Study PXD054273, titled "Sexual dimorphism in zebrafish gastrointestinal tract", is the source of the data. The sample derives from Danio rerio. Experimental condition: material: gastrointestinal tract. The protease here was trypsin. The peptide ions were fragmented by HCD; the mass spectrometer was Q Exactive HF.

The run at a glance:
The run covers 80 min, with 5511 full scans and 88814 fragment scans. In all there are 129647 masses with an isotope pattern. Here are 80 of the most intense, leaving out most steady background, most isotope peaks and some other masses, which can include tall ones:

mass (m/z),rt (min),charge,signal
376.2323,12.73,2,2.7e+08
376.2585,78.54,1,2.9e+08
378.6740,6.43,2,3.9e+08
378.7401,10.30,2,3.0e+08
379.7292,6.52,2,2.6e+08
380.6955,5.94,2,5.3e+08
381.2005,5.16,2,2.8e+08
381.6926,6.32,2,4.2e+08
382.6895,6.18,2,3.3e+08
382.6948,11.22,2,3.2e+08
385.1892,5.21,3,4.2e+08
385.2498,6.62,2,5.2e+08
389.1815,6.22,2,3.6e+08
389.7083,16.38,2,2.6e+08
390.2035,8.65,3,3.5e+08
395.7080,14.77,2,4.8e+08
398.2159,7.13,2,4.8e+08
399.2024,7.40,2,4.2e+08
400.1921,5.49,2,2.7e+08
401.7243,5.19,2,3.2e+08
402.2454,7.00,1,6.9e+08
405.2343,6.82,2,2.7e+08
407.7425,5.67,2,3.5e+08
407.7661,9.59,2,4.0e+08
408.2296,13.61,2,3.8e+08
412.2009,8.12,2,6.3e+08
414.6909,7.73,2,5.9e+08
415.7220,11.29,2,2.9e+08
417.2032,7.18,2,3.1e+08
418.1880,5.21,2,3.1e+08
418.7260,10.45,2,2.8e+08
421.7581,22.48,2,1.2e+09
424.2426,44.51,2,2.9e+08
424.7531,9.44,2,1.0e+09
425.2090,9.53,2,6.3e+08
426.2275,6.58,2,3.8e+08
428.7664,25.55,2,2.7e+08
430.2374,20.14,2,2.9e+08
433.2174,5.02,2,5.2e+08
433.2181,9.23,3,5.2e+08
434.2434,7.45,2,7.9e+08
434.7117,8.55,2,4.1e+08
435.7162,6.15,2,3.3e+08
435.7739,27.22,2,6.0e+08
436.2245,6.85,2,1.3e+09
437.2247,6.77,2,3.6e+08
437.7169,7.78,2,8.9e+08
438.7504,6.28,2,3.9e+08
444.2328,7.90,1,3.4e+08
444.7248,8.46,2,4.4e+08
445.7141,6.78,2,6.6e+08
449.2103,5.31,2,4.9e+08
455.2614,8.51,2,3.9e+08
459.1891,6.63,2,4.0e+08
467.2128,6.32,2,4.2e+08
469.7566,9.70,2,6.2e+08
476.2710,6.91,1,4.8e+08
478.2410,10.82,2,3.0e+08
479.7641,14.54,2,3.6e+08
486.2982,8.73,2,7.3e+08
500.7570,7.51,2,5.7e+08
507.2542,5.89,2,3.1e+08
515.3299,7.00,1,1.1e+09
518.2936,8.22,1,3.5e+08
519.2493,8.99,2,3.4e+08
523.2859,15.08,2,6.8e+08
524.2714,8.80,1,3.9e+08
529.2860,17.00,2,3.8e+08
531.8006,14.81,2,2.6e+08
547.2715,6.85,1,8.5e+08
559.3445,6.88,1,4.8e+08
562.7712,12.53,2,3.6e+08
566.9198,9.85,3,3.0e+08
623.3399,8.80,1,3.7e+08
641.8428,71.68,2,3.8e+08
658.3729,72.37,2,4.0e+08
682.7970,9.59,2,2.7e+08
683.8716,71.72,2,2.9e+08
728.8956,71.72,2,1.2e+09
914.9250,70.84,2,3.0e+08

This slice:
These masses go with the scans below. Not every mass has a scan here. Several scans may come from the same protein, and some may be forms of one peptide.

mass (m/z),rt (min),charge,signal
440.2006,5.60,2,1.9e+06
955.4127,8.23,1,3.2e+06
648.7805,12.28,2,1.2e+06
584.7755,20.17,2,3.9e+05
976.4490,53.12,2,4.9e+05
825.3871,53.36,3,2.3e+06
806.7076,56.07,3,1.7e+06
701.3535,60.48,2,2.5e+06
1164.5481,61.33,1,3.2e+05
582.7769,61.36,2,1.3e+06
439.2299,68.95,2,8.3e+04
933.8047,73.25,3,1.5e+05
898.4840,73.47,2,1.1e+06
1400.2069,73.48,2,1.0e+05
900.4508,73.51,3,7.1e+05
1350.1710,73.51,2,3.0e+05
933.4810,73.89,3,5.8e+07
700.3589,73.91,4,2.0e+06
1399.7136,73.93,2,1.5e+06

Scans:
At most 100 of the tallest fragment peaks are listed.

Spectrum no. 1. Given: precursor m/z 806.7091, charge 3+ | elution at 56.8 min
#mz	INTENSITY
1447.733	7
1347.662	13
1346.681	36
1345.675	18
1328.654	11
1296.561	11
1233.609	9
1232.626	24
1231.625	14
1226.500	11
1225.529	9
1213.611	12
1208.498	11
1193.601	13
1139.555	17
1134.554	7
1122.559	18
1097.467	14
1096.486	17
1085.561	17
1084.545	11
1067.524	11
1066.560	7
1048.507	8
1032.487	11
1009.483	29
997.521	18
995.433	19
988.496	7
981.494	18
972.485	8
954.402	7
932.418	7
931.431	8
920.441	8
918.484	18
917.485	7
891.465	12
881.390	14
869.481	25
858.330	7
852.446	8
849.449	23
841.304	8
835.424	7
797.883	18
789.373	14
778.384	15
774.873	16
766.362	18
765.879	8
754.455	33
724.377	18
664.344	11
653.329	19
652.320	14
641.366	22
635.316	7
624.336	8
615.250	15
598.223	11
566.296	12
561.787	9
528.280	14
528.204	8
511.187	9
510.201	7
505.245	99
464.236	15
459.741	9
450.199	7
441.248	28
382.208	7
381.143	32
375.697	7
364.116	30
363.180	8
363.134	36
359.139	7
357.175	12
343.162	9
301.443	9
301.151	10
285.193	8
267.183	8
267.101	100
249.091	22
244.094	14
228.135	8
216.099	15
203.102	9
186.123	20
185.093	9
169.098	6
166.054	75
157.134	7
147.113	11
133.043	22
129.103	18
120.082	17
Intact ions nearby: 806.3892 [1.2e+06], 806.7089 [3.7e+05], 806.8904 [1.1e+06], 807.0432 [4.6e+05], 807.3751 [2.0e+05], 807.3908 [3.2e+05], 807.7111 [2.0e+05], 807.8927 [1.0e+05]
What each peak is: 147.113 = y1 +K, 505.245 = y5, 652.320 = y6 +F, 766.362 = y7 +N, 881.390 = y8 +D, 995.433 = y9 +N, 1096.486 = y10 +T, 1225.529 = y11 +E, 1296.561 = y12 +A, 566.296 = b5, 653.329 = b6 +S, 375.697 = b7++ +P, 849.449 = b8 +V, 1009.483 = b9 +C(+57.02), 1122.559 = b10 +L, 561.787 = b10++, 1193.601 = b11 +A, 129.103 = y1-H2O, 1208.498 = y11-NH3, 450.199 = b4-NH3, 635.316 = b6-H2O, 981.494 = a9, 359.139 = P(+15.99)GGM internal, 120.082 = F immonium, 133.043 = C(cam) immonium
Match: IN(+0.98)THVSPVC(+57.02)LAETNDNFP(+15.99)GGMK
Probability correct: 45%
Other candidates: IN(+0.98)THVSPVC(+57.02)LAETNDNFPGGM(+15.99)K (prob. 40%); something unlisted (prob. 15%)
Protein: chymotrypsin (ctrb.1, Q7SX97)

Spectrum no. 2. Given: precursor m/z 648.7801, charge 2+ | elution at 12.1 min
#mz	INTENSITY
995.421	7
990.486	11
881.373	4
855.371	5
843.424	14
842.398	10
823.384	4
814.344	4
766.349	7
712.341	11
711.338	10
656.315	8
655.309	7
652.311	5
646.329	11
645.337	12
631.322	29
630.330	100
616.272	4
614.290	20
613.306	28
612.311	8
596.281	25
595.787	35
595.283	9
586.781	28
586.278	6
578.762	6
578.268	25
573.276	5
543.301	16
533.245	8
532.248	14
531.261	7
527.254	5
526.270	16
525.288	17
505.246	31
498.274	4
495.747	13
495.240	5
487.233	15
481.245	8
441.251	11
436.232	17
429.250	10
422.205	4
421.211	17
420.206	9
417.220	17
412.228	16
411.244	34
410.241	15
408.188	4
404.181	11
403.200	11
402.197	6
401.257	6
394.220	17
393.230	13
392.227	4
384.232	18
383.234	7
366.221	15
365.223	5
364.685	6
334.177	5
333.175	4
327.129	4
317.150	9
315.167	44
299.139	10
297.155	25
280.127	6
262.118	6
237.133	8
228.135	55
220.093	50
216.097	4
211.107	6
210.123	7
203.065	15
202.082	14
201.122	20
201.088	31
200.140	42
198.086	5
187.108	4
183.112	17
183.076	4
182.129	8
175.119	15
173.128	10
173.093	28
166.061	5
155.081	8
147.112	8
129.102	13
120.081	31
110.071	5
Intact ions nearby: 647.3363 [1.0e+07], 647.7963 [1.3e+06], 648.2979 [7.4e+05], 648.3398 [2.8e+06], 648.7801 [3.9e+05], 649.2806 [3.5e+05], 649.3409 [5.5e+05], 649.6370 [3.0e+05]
What each peak is: 147.112 = y1 +K, 408.188 = y4 +GGM(+15.99), 505.246 = y5 +P, 652.311 = y6 +F, 766.349 = y7 +N, 881.373 = y8 +D, 995.421 = y9 +N, 201.088 = b2 +AE, 129.102 = y1-H2O, 183.076 = b2-H2O, 173.093 = a2, 120.081 = F immonium
Match: AETNDNFPGGM(+15.99)K
Probability correct: 80%
Other candidates: AETNDNFP(+15.99)GGMK (prob. 10%)
Protein: chymotrypsin (ctrb.1, Q7SX97)

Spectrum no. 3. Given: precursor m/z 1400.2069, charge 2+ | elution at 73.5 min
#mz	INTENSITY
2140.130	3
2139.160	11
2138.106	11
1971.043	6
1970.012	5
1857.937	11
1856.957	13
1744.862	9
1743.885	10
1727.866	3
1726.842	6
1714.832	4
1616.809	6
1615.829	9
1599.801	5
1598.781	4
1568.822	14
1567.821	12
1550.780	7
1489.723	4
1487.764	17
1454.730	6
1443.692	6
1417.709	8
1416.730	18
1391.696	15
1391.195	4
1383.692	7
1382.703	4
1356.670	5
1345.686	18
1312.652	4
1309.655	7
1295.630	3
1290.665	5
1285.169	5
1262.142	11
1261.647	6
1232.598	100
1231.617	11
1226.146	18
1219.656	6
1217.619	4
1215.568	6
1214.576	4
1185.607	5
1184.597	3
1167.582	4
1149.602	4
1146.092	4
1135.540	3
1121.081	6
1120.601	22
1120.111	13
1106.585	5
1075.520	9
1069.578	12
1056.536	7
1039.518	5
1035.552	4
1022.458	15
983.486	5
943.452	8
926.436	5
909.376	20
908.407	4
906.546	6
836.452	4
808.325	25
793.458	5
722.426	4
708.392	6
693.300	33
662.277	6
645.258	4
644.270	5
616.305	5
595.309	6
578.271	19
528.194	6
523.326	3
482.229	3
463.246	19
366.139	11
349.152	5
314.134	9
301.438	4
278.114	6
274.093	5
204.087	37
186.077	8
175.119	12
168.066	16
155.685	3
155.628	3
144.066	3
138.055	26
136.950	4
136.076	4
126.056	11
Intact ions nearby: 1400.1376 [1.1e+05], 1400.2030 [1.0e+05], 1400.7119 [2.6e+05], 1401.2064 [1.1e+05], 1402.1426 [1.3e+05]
What each peak is: 175.119 = y1 +R, 463.246 = y3 +C(+57.02)K, 578.271 = y4 +D, 693.300 = y5 +D, 808.325 = y6 +N(+0.98), 909.376 = y7 +T, 1022.458 = y8 +L, 1135.540 = y9 +L, 1232.598 = y10 +P, 1345.686 = y11 +L, 1416.730 = y12 +A, 1487.764 = y13 +A, 1615.829 = y14 +Q, 1743.885 = y15 +Q, 1856.957 = y16 +L, 1970.012 = y17 +L, 2138.106 = y19 +PA, 1069.578 = y19++, 1120.111 = y20++ +T, 1226.146 = y22++ +PD, 1261.647 = y23++ +A, 278.114 = b2 +YN, 349.152 = b3 +A, 662.277 = b6 +PDT, 943.452 = b9 +PAL, 1056.536 = b10 +L, 1184.597 = b11 +Q, 1312.652 = b12 +Q, 1383.692 = b13 +A, 1454.730 = b14 +A, 1567.821 = b15 +L, 1214.576 = y10-H2O, 1215.568 = y10-NH3, 1598.781 = y14-NH3, 1726.842 = y15-NH3, 1217.619 = y22-NH3++, 1309.655 = y24-H2O++, 644.270 = b6-H2O, 645.258 = b6-NH3, 926.436 = b9-NH3, 1039.518 = b10-NH3, 1167.582 = b11-NH3, 1295.630 = b12-NH3, 1550.780 = b15-NH3, 1391.195 = precursor-H2O++, 1391.696 = precursor-NH3++, 314.134 = PDT internal, 482.229 = PDTPA internal, 523.326 = PALLQ internal, 595.309 = PDTPAL internal, 136.076 = Y immonium, 1185.607 = b11 iso1, 1262.142 = y23++ iso1, 1568.822 = b15 iso1
Match: YNAPDTPALLQQAALPLLTN(+0.98)DDC(+57.02)KR
Probability correct: 99%
Protein: chymotrypsin (ctrb.1, Q7SX97)

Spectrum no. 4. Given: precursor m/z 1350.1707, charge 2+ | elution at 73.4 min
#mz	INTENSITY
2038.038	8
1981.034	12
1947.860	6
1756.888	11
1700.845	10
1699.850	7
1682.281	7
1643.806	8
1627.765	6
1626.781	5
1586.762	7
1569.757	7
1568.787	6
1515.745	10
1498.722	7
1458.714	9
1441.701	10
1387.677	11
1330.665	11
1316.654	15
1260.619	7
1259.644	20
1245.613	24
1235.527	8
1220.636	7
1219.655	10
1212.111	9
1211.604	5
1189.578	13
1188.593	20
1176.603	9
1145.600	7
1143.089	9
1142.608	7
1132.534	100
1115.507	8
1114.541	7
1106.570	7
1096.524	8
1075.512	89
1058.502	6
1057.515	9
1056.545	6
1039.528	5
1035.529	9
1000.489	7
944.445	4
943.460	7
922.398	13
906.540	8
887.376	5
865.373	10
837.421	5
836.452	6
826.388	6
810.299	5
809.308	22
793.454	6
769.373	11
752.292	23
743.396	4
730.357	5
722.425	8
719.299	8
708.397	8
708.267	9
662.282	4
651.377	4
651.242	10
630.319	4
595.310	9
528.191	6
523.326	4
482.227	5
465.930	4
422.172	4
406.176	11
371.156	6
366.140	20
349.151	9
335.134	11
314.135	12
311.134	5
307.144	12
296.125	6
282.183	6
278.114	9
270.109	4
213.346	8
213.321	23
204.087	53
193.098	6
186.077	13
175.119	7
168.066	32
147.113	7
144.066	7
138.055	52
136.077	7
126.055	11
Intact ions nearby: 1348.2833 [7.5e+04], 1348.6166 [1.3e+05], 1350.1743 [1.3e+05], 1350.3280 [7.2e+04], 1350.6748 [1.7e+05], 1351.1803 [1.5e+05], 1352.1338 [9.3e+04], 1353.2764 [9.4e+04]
What each peak is: no ion series assigned
Match: none found

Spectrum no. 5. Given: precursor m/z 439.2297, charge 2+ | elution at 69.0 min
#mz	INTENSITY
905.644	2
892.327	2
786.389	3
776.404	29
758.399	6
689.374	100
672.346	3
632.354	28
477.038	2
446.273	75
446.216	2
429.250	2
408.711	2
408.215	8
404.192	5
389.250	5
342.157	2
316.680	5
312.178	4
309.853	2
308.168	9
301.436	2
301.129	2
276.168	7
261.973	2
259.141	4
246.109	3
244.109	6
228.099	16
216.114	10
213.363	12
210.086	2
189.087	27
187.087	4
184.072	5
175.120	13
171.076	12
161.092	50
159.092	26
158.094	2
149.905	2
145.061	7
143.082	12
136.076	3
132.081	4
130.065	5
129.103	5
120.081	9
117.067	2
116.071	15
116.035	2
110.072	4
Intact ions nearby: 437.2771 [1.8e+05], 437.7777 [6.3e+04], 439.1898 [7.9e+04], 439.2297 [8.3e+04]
What each peak is: 175.120 = y1 +R, 276.168 = y2 +T, 389.250 = y3 +L, 446.273 = y4 +G, 632.354 = y5 +W, 316.680 = y5++, 689.374 = y6 +G, 776.404 = y7 +S, 189.087 = b2 +TS, 246.109 = b3 +G, 158.094 = y1-NH3, 259.141 = y2-NH3, 429.250 = y4-NH3, 308.168 = y5-NH3++, 672.346 = y6-NH3, 758.399 = y7-H2O, 171.076 = b2-H2O, 228.099 = b3-H2O, 161.092 = a2, 117.067 = SG-CO internal, 145.061 = SG internal, 216.114 = GW-CO internal, 244.109 = GW internal, 301.129 = GWG internal, 159.092 = W immonium
Match: TSGWGLTR
Probability correct: 99%
Protein: chymotrypsin (ctrb.1, Q7SX97)

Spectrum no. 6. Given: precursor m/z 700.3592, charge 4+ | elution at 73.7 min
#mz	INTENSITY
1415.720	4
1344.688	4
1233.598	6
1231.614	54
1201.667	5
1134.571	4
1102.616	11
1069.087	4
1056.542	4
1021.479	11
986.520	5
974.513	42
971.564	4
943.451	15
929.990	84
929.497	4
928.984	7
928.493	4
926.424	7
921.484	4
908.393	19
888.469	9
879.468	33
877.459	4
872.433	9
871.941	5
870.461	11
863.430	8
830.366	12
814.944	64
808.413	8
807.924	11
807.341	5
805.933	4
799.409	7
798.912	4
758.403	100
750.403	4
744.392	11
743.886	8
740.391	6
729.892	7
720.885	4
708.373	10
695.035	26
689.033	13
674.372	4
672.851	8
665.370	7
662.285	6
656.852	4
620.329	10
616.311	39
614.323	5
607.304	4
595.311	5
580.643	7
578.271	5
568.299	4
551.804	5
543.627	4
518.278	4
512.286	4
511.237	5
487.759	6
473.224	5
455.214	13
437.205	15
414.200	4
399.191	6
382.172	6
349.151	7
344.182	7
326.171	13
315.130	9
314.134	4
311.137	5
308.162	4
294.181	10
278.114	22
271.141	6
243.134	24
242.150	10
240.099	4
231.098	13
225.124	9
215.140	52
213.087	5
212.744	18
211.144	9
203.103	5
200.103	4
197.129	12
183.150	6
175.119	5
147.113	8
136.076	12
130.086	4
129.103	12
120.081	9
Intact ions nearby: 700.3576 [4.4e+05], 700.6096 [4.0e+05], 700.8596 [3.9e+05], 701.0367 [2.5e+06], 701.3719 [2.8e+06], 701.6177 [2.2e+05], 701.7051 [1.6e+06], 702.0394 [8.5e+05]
Compared with scan 3, this peptide measures about 0.99 Da lighter. Recurring here: scan 3's b2, b3, b6, b9, b10, y1 and y4. Moved by the same mass: that scan's y6 to 807.341, y7 to 908.393, y8 to 1021.479, y9 to 1134.571, y10 to 1231.614.
What each peak is: 175.119 = y1 +R, 578.271 = y4 +DC(+57.02)K, 807.341 = y6 +ND, 908.393 = y7 +T, 1021.479 = y8 +L, 511.237 = y8++, 1134.571 = y9 +L, 1231.614 = y10 +P, 616.311 = y10++, 1344.688 = y11 +L, 672.851 = y11++, 1415.720 = y12 +A, 708.373 = y12++, 743.886 = y13++ +A, 807.924 = y14++ +Q, 871.941 = y15++ +Q, 928.493 = y16++ +L, 1069.087 = y19++ +PAL, 278.114 = b2 +YN, 349.151 = b3 +A, 662.285 = b6 +PDT, 830.366 = b8 +PA, 943.451 = b9 +L, 1056.542 = b10 +L, 607.304 = y10-H2O++, 798.912 = y14-H2O++, 799.409 = y14-NH3++, 863.430 = y15-NH3++, 926.424 = b9-NH3, 271.141 = QAA internal, 314.134 = PDT internal, 595.311 = PDTPAL internal, 136.076 = Y immonium, 744.392 = y13++ iso1
Match: YNAPDTPALLQQAALPLLTNDDC(+57.02)KR
Probability correct: 99%
Protein: chymotrypsin (ctrb.1, Q7SX97)
Apparently also in the isolation window: ELTELGEQVKPHFEGIFK [z=3] - 147.113 = y1, 243.134 = b2, 294.181 = y2, 344.182 = b3, 473.224 = b4, 877.459 = y7, 974.513 = y8, 1201.667 = y10

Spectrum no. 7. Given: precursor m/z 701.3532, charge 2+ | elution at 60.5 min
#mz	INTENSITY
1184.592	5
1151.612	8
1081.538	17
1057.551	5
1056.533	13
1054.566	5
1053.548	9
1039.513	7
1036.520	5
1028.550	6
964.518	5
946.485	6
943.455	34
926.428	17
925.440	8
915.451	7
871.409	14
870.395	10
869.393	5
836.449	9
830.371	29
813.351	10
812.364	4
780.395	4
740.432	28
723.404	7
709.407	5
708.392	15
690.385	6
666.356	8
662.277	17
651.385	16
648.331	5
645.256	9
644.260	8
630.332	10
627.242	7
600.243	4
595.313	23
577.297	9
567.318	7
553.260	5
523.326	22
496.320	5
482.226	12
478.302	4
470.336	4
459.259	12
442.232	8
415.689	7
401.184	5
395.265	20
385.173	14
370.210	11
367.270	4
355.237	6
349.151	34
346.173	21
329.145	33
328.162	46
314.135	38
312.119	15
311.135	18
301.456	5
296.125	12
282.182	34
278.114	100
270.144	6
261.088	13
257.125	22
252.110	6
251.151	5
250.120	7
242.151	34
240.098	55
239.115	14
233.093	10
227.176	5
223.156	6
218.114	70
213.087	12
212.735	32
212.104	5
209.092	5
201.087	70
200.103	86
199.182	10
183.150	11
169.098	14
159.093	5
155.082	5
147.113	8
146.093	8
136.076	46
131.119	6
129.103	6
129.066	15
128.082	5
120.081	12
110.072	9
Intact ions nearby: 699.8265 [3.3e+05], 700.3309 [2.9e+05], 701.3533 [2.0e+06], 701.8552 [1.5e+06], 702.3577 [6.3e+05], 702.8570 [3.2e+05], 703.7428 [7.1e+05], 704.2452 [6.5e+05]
Compared with scan 6, this peptide measures about 1396.72 Da lighter. The peaks in common include scan 6's b2, b3, b6, b8, b9 and b10.
What each peak is: 218.114 = y2 +QA, 346.173 = y3 +Q, 459.259 = y4 +L, 740.432 = y7 +PAL, 278.114 = b2 +YN, 349.151 = b3 +A, 662.277 = b6 +PDT, 830.371 = b8 +PA, 943.455 = b9 +L, 1056.533 = b10 +L, 1184.592 = b11 +Q, 200.103 = y2-H2O, 201.087 = y2-NH3, 328.162 = y3-H2O, 329.145 = y3-NH3, 442.232 = y4-NH3, 723.404 = y7-NH3, 261.088 = b2-NH3, 645.256 = b6-NH3, 812.364 = b8-H2O, 813.351 = b8-NH3, 925.440 = b9-H2O, 926.428 = b9-NH3, 1039.513 = b10-NH3, 250.120 = a2, 1028.550 = a10, 169.098 = AP internal, 199.182 = LL-CO internal, 213.087 = PD internal, 227.176 = LL internal, 242.151 = LQ internal, 257.125 = QQ internal, 270.144 = TPA internal, 282.182 = PAL internal, 296.125 = PDT-H2O internal, 314.135 = PDT internal, 355.237 = LLQ internal, 370.210 = LQQ internal, 385.173 = APDT internal, 395.265 = PALL internal, 482.226 = PDTPA internal, 523.326 = PALLQ internal, 595.313 = PDTPAL internal, 651.385 = PALLQQ internal, 136.076 = Y immonium
Match: YNAPDTPALLQQA
Probability correct: 99%
Protein: chymotrypsin (ctrb.1, Q7SX97)

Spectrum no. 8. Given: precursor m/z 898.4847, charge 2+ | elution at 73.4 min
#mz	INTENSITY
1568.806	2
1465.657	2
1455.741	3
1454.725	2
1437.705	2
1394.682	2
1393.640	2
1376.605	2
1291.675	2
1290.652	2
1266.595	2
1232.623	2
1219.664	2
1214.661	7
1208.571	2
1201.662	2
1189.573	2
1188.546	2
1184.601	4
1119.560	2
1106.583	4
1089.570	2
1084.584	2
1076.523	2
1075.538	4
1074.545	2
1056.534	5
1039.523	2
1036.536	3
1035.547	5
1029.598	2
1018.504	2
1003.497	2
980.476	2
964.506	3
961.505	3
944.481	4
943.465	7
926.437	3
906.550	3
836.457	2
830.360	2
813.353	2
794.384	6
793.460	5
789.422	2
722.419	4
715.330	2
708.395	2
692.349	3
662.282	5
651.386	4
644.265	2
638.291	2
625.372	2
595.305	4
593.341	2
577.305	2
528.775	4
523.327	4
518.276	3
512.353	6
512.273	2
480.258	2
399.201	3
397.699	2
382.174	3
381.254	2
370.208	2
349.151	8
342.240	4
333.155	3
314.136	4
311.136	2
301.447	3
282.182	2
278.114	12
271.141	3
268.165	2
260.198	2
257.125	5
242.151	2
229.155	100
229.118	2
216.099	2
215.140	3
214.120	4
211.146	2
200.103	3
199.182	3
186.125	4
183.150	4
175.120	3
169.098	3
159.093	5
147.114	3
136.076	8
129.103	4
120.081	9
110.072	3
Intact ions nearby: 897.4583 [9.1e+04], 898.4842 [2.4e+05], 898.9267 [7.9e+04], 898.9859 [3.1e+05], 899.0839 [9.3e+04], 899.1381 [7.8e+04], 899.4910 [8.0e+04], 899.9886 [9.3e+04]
Compared with scan 7, this peptide measures about 394.26 Da heavier. Recurring here: scan 7's b2, b3, b6, b8, b9, b10 and b11.
What each peak is: 229.155 = y2 +PL, 342.240 = y3 +L, 278.114 = b2 +YN, 349.151 = b3 +A, 662.282 = b6 +PDT, 830.360 = b8 +PA, 943.465 = b9 +L, 1056.534 = b10 +L, 1184.601 = b11 +Q, 1454.725 = b14 +QAA, 211.146 = y2-H2O, 644.265 = b6-H2O, 813.353 = b8-NH3, 926.437 = b9-NH3, 1039.523 = b10-NH3, 1437.705 = b14-NH3, 169.098 = AP internal, 200.103 = QA internal, 242.151 = LQ internal, 257.125 = QQ internal, 271.141 = QAA internal, 282.182 = PAL internal, 314.136 = PDT internal, 370.208 = LQQ internal, 399.201 = QQAA internal, 523.327 = PALLQ internal, 651.386 = PALLQQ internal, 136.076 = Y immonium, 1455.741 = b14 iso1
Match: YNAPDTPALLQQAALPL
Probability correct: 99%
Protein: chymotrypsin (ctrb.1, Q7SX97)

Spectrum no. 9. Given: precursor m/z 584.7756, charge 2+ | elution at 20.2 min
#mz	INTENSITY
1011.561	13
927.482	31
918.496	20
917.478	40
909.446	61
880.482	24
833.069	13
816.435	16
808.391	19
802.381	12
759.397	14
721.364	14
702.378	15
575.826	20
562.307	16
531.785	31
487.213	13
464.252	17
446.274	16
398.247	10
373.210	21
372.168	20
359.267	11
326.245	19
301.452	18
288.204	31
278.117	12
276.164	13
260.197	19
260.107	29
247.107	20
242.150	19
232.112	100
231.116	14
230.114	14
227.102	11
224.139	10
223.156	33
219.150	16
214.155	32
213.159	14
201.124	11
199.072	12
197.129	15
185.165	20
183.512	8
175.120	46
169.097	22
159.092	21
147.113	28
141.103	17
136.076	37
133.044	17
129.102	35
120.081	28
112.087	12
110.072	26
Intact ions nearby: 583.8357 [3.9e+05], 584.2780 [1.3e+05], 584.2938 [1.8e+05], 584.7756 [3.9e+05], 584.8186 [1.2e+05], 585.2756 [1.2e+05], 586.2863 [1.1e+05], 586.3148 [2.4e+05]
Against scan 5, the neutral mass is about 291.09 Da heavier. Recurring here: that scan's y1, y2 and y4.
What each peak is: 175.120 = y1 +R, 276.164 = y2 +T, 446.274 = y4 +GL, 721.364 = y6 +GW(+31.99), 808.391 = y7 +S, 909.446 = y8 +T, 260.107 = b2 +C(+57.02)V, 133.044 = a1, 232.112 = a2, 112.087 = R-NH3 immonium, 159.092 = W immonium
Match: C(+57.02)VTSGW(+31.99)GLTR
Probability correct: 90%
Protein: chymotrypsin (ctrb.1, Q7SX97)

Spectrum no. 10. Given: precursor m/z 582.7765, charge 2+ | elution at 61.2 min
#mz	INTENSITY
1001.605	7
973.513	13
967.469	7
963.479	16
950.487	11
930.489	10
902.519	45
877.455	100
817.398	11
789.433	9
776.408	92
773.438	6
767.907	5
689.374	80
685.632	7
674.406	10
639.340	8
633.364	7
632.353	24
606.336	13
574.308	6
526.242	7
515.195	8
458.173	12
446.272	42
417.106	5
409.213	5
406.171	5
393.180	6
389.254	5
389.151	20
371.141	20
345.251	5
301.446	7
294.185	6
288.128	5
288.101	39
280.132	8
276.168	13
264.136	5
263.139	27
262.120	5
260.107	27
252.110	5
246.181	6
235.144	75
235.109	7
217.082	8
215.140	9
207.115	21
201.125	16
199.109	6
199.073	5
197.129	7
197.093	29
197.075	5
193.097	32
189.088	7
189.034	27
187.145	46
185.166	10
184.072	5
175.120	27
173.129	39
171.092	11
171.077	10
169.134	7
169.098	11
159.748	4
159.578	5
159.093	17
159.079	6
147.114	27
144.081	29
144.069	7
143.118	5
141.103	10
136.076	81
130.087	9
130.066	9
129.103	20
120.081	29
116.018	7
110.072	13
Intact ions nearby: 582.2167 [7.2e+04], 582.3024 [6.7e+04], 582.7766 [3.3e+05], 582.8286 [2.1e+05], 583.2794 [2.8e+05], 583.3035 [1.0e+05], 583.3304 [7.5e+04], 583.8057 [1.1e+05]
Compared with scan 9, the neutral mass is about 4.00 Da lighter. Recurring here: that scan's y1, y2 and y4.
What each peak is: 175.120 = y1 +R, 276.168 = y2 +T, 389.254 = y3 +L, 446.272 = y4 +G, 632.353 = y5 +W, 689.374 = y6 +G, 776.408 = y7 +S, 877.455 = y8 +T, 189.034 = b1 +(+27.99)-C(+57.02), 288.101 = b2 +V, 389.151 = b3 +T, 371.141 = b3-H2O, 458.173 = b4-H2O, 515.195 = b5-H2O, 260.107 = a2, 159.093 = W immonium
Match: (+27.99)-C(+57.02)VTSGWGLTR
Probability correct: 90%
Protein: chymotrypsin (ctrb.1, Q7SX97)

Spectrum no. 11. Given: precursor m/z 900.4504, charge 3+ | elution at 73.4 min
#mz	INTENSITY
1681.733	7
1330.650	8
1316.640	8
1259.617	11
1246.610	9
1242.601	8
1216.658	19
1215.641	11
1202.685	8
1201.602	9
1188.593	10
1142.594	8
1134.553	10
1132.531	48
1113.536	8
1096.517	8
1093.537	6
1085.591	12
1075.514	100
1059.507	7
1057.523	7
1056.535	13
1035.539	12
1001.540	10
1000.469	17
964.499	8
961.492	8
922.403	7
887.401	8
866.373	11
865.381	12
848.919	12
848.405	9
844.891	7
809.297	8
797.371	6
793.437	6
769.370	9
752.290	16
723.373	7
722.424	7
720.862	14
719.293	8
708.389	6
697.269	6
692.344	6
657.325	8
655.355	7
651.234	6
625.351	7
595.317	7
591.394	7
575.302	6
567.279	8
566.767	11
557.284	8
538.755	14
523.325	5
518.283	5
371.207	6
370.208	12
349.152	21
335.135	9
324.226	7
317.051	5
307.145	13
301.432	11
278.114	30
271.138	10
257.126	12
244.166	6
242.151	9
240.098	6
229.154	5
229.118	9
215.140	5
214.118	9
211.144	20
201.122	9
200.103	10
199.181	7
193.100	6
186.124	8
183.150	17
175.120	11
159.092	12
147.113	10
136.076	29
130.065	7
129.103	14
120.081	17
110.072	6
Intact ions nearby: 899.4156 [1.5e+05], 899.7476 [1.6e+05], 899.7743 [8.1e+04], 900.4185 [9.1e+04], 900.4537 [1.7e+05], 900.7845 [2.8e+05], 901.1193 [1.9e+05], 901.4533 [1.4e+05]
What each peak is: 147.113 = y1 +K, 307.145 = y2 +C(+57.02), 651.234 = y5 +NDD, 752.290 = y6 +T, 865.381 = y7 +L, 1075.514 = y9 +PL, 1188.593 = y10 +L, 1259.617 = y11 +A, 1330.650 = y12 +A, 278.114 = b2 +YN, 349.152 = b3 +A, 719.293 = b6 +PD(+57.02)T, 887.401 = b8 +PA, 1000.469 = b9 +L, 1113.536 = b10 +L, 129.103 = y1-H2O, 1242.601 = y11-NH3, 657.325 = y12-NH3++, 720.862 = y13-H2O++, 1096.517 = b10-NH3, 271.138 = QAA internal, 324.226 = LPL internal, 370.208 = LQQ internal, 523.325 = PALLQ internal, 136.076 = Y immonium
Match: YNAPD(+57.02)TPALLQQAALPLLTNDDC(+57.02)K
Probability correct: 70%
Other candidates: something unlisted (prob. 30%)
Protein: chymotrypsin (ctrb.1, Q7SX97), if the peptide is right

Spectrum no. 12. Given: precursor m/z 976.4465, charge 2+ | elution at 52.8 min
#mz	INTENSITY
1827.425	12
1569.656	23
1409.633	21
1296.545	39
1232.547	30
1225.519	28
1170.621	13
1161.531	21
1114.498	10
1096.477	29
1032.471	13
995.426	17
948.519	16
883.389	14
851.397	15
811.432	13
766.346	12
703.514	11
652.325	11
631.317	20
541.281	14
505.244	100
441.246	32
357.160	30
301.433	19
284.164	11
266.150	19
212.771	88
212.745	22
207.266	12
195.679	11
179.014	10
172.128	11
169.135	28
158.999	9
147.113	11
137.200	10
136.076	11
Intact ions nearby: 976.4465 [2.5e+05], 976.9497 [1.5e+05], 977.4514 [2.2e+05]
What each peak is: 147.113 = y1 +K, 505.244 = y5, 766.346 = y7 +NF, 995.426 = y9 +ND, 1096.477 = y10 +T, 1225.519 = y11 +E, 1296.545 = y12 +A, 1409.633 = y13 +L, 1569.656 = y14 +C(+57.02), 883.389 = y16++ +PV, 284.164 = b3 +VSP, 266.150 = b3-H2O, 357.160 = PVC(+57.02) internal, 541.281 = PVC(+57.02)LA internal
Match: VSPVC(+57.02)LAETNDNFP(+15.99)GGMK
Probability correct: 65%
Other candidates: VSPVC(+57.02)LAETNDNFPGGM(+15.99)K (prob. 35%)
Protein: chymotrypsin (ctrb.1, Q7SX97)

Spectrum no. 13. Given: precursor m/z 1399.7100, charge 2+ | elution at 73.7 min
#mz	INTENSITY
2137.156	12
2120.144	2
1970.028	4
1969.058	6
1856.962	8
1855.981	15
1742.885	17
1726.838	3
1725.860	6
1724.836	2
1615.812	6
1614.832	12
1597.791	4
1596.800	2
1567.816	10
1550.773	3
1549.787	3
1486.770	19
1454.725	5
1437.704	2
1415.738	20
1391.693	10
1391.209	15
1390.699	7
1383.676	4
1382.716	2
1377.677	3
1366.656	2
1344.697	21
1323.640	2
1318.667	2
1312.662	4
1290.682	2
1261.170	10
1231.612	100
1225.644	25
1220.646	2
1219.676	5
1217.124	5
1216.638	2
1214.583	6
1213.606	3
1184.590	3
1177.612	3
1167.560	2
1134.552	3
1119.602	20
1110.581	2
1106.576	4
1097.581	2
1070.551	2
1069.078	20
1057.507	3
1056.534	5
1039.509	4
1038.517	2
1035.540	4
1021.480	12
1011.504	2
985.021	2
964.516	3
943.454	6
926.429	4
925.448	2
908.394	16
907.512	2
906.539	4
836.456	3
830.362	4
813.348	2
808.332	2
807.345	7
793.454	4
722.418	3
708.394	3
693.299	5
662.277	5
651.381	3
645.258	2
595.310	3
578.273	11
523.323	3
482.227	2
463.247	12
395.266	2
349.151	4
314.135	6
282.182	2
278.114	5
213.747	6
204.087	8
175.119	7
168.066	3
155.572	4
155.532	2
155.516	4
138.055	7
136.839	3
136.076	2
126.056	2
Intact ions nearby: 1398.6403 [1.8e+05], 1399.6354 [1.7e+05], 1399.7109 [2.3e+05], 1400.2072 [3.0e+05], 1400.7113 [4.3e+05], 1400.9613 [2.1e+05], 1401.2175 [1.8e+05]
The same neutral mass as scan 6, in a different charge state and at about the same time. Shared peaks include that scan's y6, y7, y8, y9, y10, y11, y12 and y19++.
What each peak is: 175.119 = y1 +R, 463.247 = y3 +C(+57.02)K, 578.273 = y4 +D, 693.299 = y5 +D, 807.345 = y6 +N, 908.394 = y7 +T, 1021.480 = y8 +L, 1134.552 = y9 +L, 1231.612 = y10 +P, 1344.697 = y11 +L, 1415.738 = y12 +A, 1486.770 = y13 +A, 1614.832 = y14 +Q, 1742.885 = y15 +Q, 1855.981 = y16 +L, 1969.058 = y17 +L, 985.021 = y17++, 2137.156 = y19 +PA, 1069.078 = y19++, 1119.602 = y20++ +T, 1225.644 = y22++ +PD, 1261.170 = y23++ +A, 278.114 = b2 +YN, 349.151 = b3 +A, 662.277 = b6 +PDT, 830.362 = b8 +PA, 943.454 = b9 +L, 1056.534 = b10 +L, 1184.590 = b11 +Q, 1312.662 = b12 +Q, 1383.676 = b13 +A, 1454.725 = b14 +A, 1567.816 = b15 +L, 1213.606 = y10-H2O, 1214.583 = y10-NH3, 1596.800 = y14-H2O, 1597.791 = y14-NH3, 1725.860 = y15-NH3, 2120.144 = y19-NH3, 1110.581 = y20-H2O++, 1216.638 = y22-H2O++, 1217.124 = y22-NH3++, 645.258 = b6-NH3, 813.348 = b8-NH3, 925.448 = b9-H2O, 926.429 = b9-NH3, 1038.517 = b10-H2O, 1039.509 = b10-NH3, 1167.560 = b11-NH3, 1366.656 = b13-NH3, 1437.704 = b14-NH3, 1549.787 = b15-H2O, 1550.773 = b15-NH3, 1390.699 = precursor-H2O++, 1391.209 = precursor-NH3++, 282.182 = PAL internal, 314.135 = PDT internal, 395.266 = PALL internal, 482.227 = PDTPA internal, 523.323 = PALLQ internal, 595.310 = PDTPAL internal, 651.381 = PALLQQ internal, 136.076 = Y immonium
Match: YNAPDTPALLQQAALPLLTNDDC(+57.02)KR
Probability correct: 99%
Protein: chymotrypsin (ctrb.1, Q7SX97)

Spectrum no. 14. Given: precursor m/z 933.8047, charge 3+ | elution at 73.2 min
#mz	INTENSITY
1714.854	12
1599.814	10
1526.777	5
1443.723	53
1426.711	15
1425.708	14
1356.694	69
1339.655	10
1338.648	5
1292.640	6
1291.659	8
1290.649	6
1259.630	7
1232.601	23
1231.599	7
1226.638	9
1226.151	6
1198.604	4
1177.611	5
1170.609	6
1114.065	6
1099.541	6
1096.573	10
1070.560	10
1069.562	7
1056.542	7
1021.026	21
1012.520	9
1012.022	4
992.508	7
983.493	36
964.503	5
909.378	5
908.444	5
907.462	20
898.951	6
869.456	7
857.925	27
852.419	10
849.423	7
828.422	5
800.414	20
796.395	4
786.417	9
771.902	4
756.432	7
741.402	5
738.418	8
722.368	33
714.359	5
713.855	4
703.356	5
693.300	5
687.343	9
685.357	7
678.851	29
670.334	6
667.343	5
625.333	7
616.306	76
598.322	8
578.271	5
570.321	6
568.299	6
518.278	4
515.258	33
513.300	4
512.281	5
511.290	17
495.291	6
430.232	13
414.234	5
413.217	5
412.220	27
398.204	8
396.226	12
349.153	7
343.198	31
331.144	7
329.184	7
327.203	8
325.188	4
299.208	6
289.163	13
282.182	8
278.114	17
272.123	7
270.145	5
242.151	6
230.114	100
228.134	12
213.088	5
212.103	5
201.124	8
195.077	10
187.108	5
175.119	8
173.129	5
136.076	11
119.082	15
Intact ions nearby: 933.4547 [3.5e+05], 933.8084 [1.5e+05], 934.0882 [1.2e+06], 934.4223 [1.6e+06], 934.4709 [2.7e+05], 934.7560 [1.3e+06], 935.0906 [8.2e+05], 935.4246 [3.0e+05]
The same neutral mass as scan 3, at another charge and at about the same time. The peaks in common include scan 3's b10, y1, y4, y5, y7, y10, y19++ and y22++.
What each peak is: 175.119 = y1 +R, 578.271 = y4 +DC(+57.02)K, 693.300 = y5 +D, 909.378 = y7 +TN(+0.98), 1232.601 = y10 +PLL, 1069.562 = y19++, 1177.611 = y21++ +DT, 1226.151 = y22++ +P, 278.114 = b2 +YN, 349.153 = b3 +A, 1056.542 = b10, 1012.520 = y18-NH3++, 331.144 = b3-H2O, 136.076 = Y immonium
Match: YNAPDTPALLQQAALPLLTN(+0.98)DDC(+57.02)KR
Probability correct: 85%
Other candidates: something unlisted (prob. 15%)
Protein: chymotrypsin (ctrb.1, Q7SX97)

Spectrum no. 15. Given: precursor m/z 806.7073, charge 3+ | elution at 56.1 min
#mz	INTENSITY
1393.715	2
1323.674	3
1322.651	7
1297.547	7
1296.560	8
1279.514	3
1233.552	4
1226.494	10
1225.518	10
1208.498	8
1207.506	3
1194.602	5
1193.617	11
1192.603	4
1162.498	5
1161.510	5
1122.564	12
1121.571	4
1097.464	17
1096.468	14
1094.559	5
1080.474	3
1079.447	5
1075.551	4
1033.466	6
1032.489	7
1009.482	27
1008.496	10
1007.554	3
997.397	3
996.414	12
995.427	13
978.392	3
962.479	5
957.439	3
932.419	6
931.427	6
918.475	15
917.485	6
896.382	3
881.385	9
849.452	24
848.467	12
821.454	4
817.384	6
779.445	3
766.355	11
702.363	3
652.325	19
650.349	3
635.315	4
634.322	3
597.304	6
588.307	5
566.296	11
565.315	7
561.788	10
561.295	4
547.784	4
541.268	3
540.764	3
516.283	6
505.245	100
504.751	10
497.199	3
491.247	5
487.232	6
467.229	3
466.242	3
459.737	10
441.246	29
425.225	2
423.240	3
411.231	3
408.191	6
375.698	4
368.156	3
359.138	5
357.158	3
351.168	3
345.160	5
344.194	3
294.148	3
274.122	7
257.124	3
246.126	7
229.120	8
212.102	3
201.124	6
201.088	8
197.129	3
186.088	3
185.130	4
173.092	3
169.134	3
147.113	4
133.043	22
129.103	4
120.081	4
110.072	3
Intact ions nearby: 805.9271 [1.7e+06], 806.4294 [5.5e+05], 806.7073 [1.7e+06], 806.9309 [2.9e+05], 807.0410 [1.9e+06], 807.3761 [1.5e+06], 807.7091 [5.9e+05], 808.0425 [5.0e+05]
What each peak is: 147.113 = y1 +K, 294.148 = y2 +M(+15.99), 351.168 = y3 +G, 408.191 = y4 +G, 505.245 = y5 +P, 652.325 = y6 +F, 766.355 = y7 +N, 881.385 = y8 +D, 995.427 = y9 +N, 1096.468 = y10 +T, 1225.518 = y11 +E, 1296.560 = y12 +A, 229.120 = b2 +IN(+0.98), 467.229 = b4 +TH, 566.296 = b5 +V, 375.698 = b7++ +SP, 849.452 = b8 +V, 425.225 = b8++, 1009.482 = b9 +C(+57.02), 1122.564 = b10 +L, 561.788 = b10++, 1193.617 = b11 +A, 597.304 = b11++, 1322.651 = b12 +E, 957.439 = b17++, 129.103 = y1-H2O, 344.194 = y4-CH4SO, 441.246 = y5-CH4SO, 702.363 = y7-CH4SO, 817.384 = y8-CH4SO, 931.427 = y9-CH4SO, 978.392 = y9-NH3, 1079.447 = y10-NH3, 1207.506 = y11-H2O, 1208.498 = y11-NH3, 1279.514 = y12-NH3, 635.315 = b6-H2O, 588.307 = b11-H2O++, 201.124 = a2, 821.454 = a8, 169.134 = PV-CO internal, 173.092 = AE-CO internal, 185.130 = LA internal, 197.129 = PV internal, 201.088 = AE internal, 212.102 = PGG internal, 246.126 = C(+57.02)L-CO internal, 274.122 = C(+57.02)L internal, 345.160 = C(+57.02)LA internal, 357.158 = PVC(+57.02) internal, 359.138 = PGGM(+15.99) internal, 110.072 = H immonium, 120.081 = F immonium, 133.043 = C(cam) immonium, 1097.464 = y10 iso1
Match: IN(+0.98)THVSPVC(+57.02)LAETNDNFPGGM(+15.99)K
Probability correct: 95%
Protein: chymotrypsin (ctrb.1, Q7SX97)

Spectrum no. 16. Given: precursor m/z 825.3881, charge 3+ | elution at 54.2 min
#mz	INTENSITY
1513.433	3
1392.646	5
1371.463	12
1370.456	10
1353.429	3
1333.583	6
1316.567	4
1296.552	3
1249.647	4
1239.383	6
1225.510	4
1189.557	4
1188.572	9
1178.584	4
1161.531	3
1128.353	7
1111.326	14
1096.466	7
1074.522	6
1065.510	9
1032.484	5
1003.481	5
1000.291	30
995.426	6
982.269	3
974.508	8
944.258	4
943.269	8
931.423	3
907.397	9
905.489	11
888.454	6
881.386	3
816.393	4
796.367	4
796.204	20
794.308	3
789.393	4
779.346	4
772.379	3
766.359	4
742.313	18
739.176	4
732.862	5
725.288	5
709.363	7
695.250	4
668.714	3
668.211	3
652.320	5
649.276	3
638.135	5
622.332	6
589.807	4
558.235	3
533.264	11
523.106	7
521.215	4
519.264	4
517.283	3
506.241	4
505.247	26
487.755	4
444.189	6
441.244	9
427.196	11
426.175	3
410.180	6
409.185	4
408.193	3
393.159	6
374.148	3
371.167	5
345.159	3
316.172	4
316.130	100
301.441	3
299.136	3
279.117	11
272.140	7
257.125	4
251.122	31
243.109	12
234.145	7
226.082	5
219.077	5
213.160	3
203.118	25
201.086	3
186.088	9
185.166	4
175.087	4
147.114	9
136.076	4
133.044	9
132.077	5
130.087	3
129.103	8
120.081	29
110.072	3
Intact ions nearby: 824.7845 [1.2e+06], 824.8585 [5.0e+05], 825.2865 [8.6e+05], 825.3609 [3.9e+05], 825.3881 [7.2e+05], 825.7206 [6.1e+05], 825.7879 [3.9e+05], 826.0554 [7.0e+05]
Relative to scan 15, the neutral mass is about 56.04 Da heavier. Recurring here: scan 15's y5, y6, y7, y8, y9, y10, y11 and y12. Moved by the same mass, divided by the ion's charge: that scan's b5 to 622.332, b8 to 905.489, b9 to 1065.510, b10 to 1178.584, b10++ to 589.807.
What each peak is: 147.114 = y1 +K, 408.193 = y4 +GGM(+15.99), 505.247 = y5 +P, 652.320 = y6 +F, 766.359 = y7 +N, 881.386 = y8 +D, 995.426 = y9 +N, 1096.466 = y10 +T, 1225.510 = y11 +E, 1296.552 = y12 +A, 622.332 = b5, 709.363 = b6 +S, 905.489 = b8 +PV, 1065.510 = b9 +C(+57.02), 533.264 = b9++, 1178.584 = b10 +L, 589.807 = b10++, 1249.647 = b11 +A, 129.103 = y1-H2O, 130.087 = y1-NH3, 441.244 = y5-CH4SO, 1032.484 = y10-CH4SO, 506.241 = b4-NH3, 789.393 = b7-NH3, 888.454 = b8-NH3, 345.159 = C(+57.02)LA internal, 410.180 = NTH(+57.02) internal, 110.072 = H immonium, 120.081 = F immonium, 133.044 = C(cam) immonium
Match: INTH(+57.02)VSPVC(+57.02)LAETNDNFPGGM(+15.99)K
Probability correct: 50%
Other candidates: (+57.02)-INTHVSPVC(+57.02)LAETNDNFPGGM(+15.99)K (prob. 20%); something unlisted (prob. 30%)
Protein: chymotrypsin (ctrb.1, Q7SX97), if the peptide is right

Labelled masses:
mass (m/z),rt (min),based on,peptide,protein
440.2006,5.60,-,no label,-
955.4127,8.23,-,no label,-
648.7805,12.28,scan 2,AETNDNFPGGM(+15.99)K (site uncertain),ctrb.1
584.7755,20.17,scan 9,C(+57.02)VTSGW(+31.99)GLTR,ctrb.1
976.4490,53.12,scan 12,VSPVC(+57.02)LAETNDNFP(+15.99)GGMK (site uncertain),ctrb.1
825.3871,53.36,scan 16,INTH(+57.02)VSPVC(+57.02)LAETNDNFPGGM(+15.99)K (uncertain),"ctrb.1, if the peptide is right"
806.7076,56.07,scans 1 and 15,IN(+0.98)THVSPVC(+57.02)LAETNDNFPGGM(+15.99)K,ctrb.1
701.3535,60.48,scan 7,YNAPDTPALLQQA,ctrb.1
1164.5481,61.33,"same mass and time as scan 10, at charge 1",(+27.99)-C(+57.02)VTSGWGLTR,ctrb.1
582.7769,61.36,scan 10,(+27.99)-C(+57.02)VTSGWGLTR,ctrb.1
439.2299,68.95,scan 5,TSGWGLTR,ctrb.1
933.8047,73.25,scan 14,YNAPDTPALLQQAALPLLTN(+0.98)DDC(+57.02)KR,ctrb.1
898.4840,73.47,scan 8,YNAPDTPALLQQAALPL,ctrb.1
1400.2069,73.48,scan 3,YNAPDTPALLQQAALPLLTN(+0.98)DDC(+57.02)KR,ctrb.1
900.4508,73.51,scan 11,YNAPD(+57.02)TPALLQQAALPLLTNDDC(+57.02)K (uncertain),"ctrb.1, if the peptide is right"
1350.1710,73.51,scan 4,no label,-
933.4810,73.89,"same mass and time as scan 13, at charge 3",YNAPDTPALLQQAALPLLTNDDC(+57.02)KR,ctrb.1
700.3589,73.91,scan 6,YNAPDTPALLQQAALPLLTNDDC(+57.02)KR,ctrb.1
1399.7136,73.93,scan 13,YNAPDTPALLQQAALPLLTNDDC(+57.02)KR,ctrb.1

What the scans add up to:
- Scans 1, 2, 3, 5, 6, 7, 8, 9, 10, 12, 13, 14 and 15: 8 peptides of chymotrypsin (ctrb.1, Q7SX97). These scans cover residues 132-188 of its 263 residues. Scans 11 and 16 may belong here too.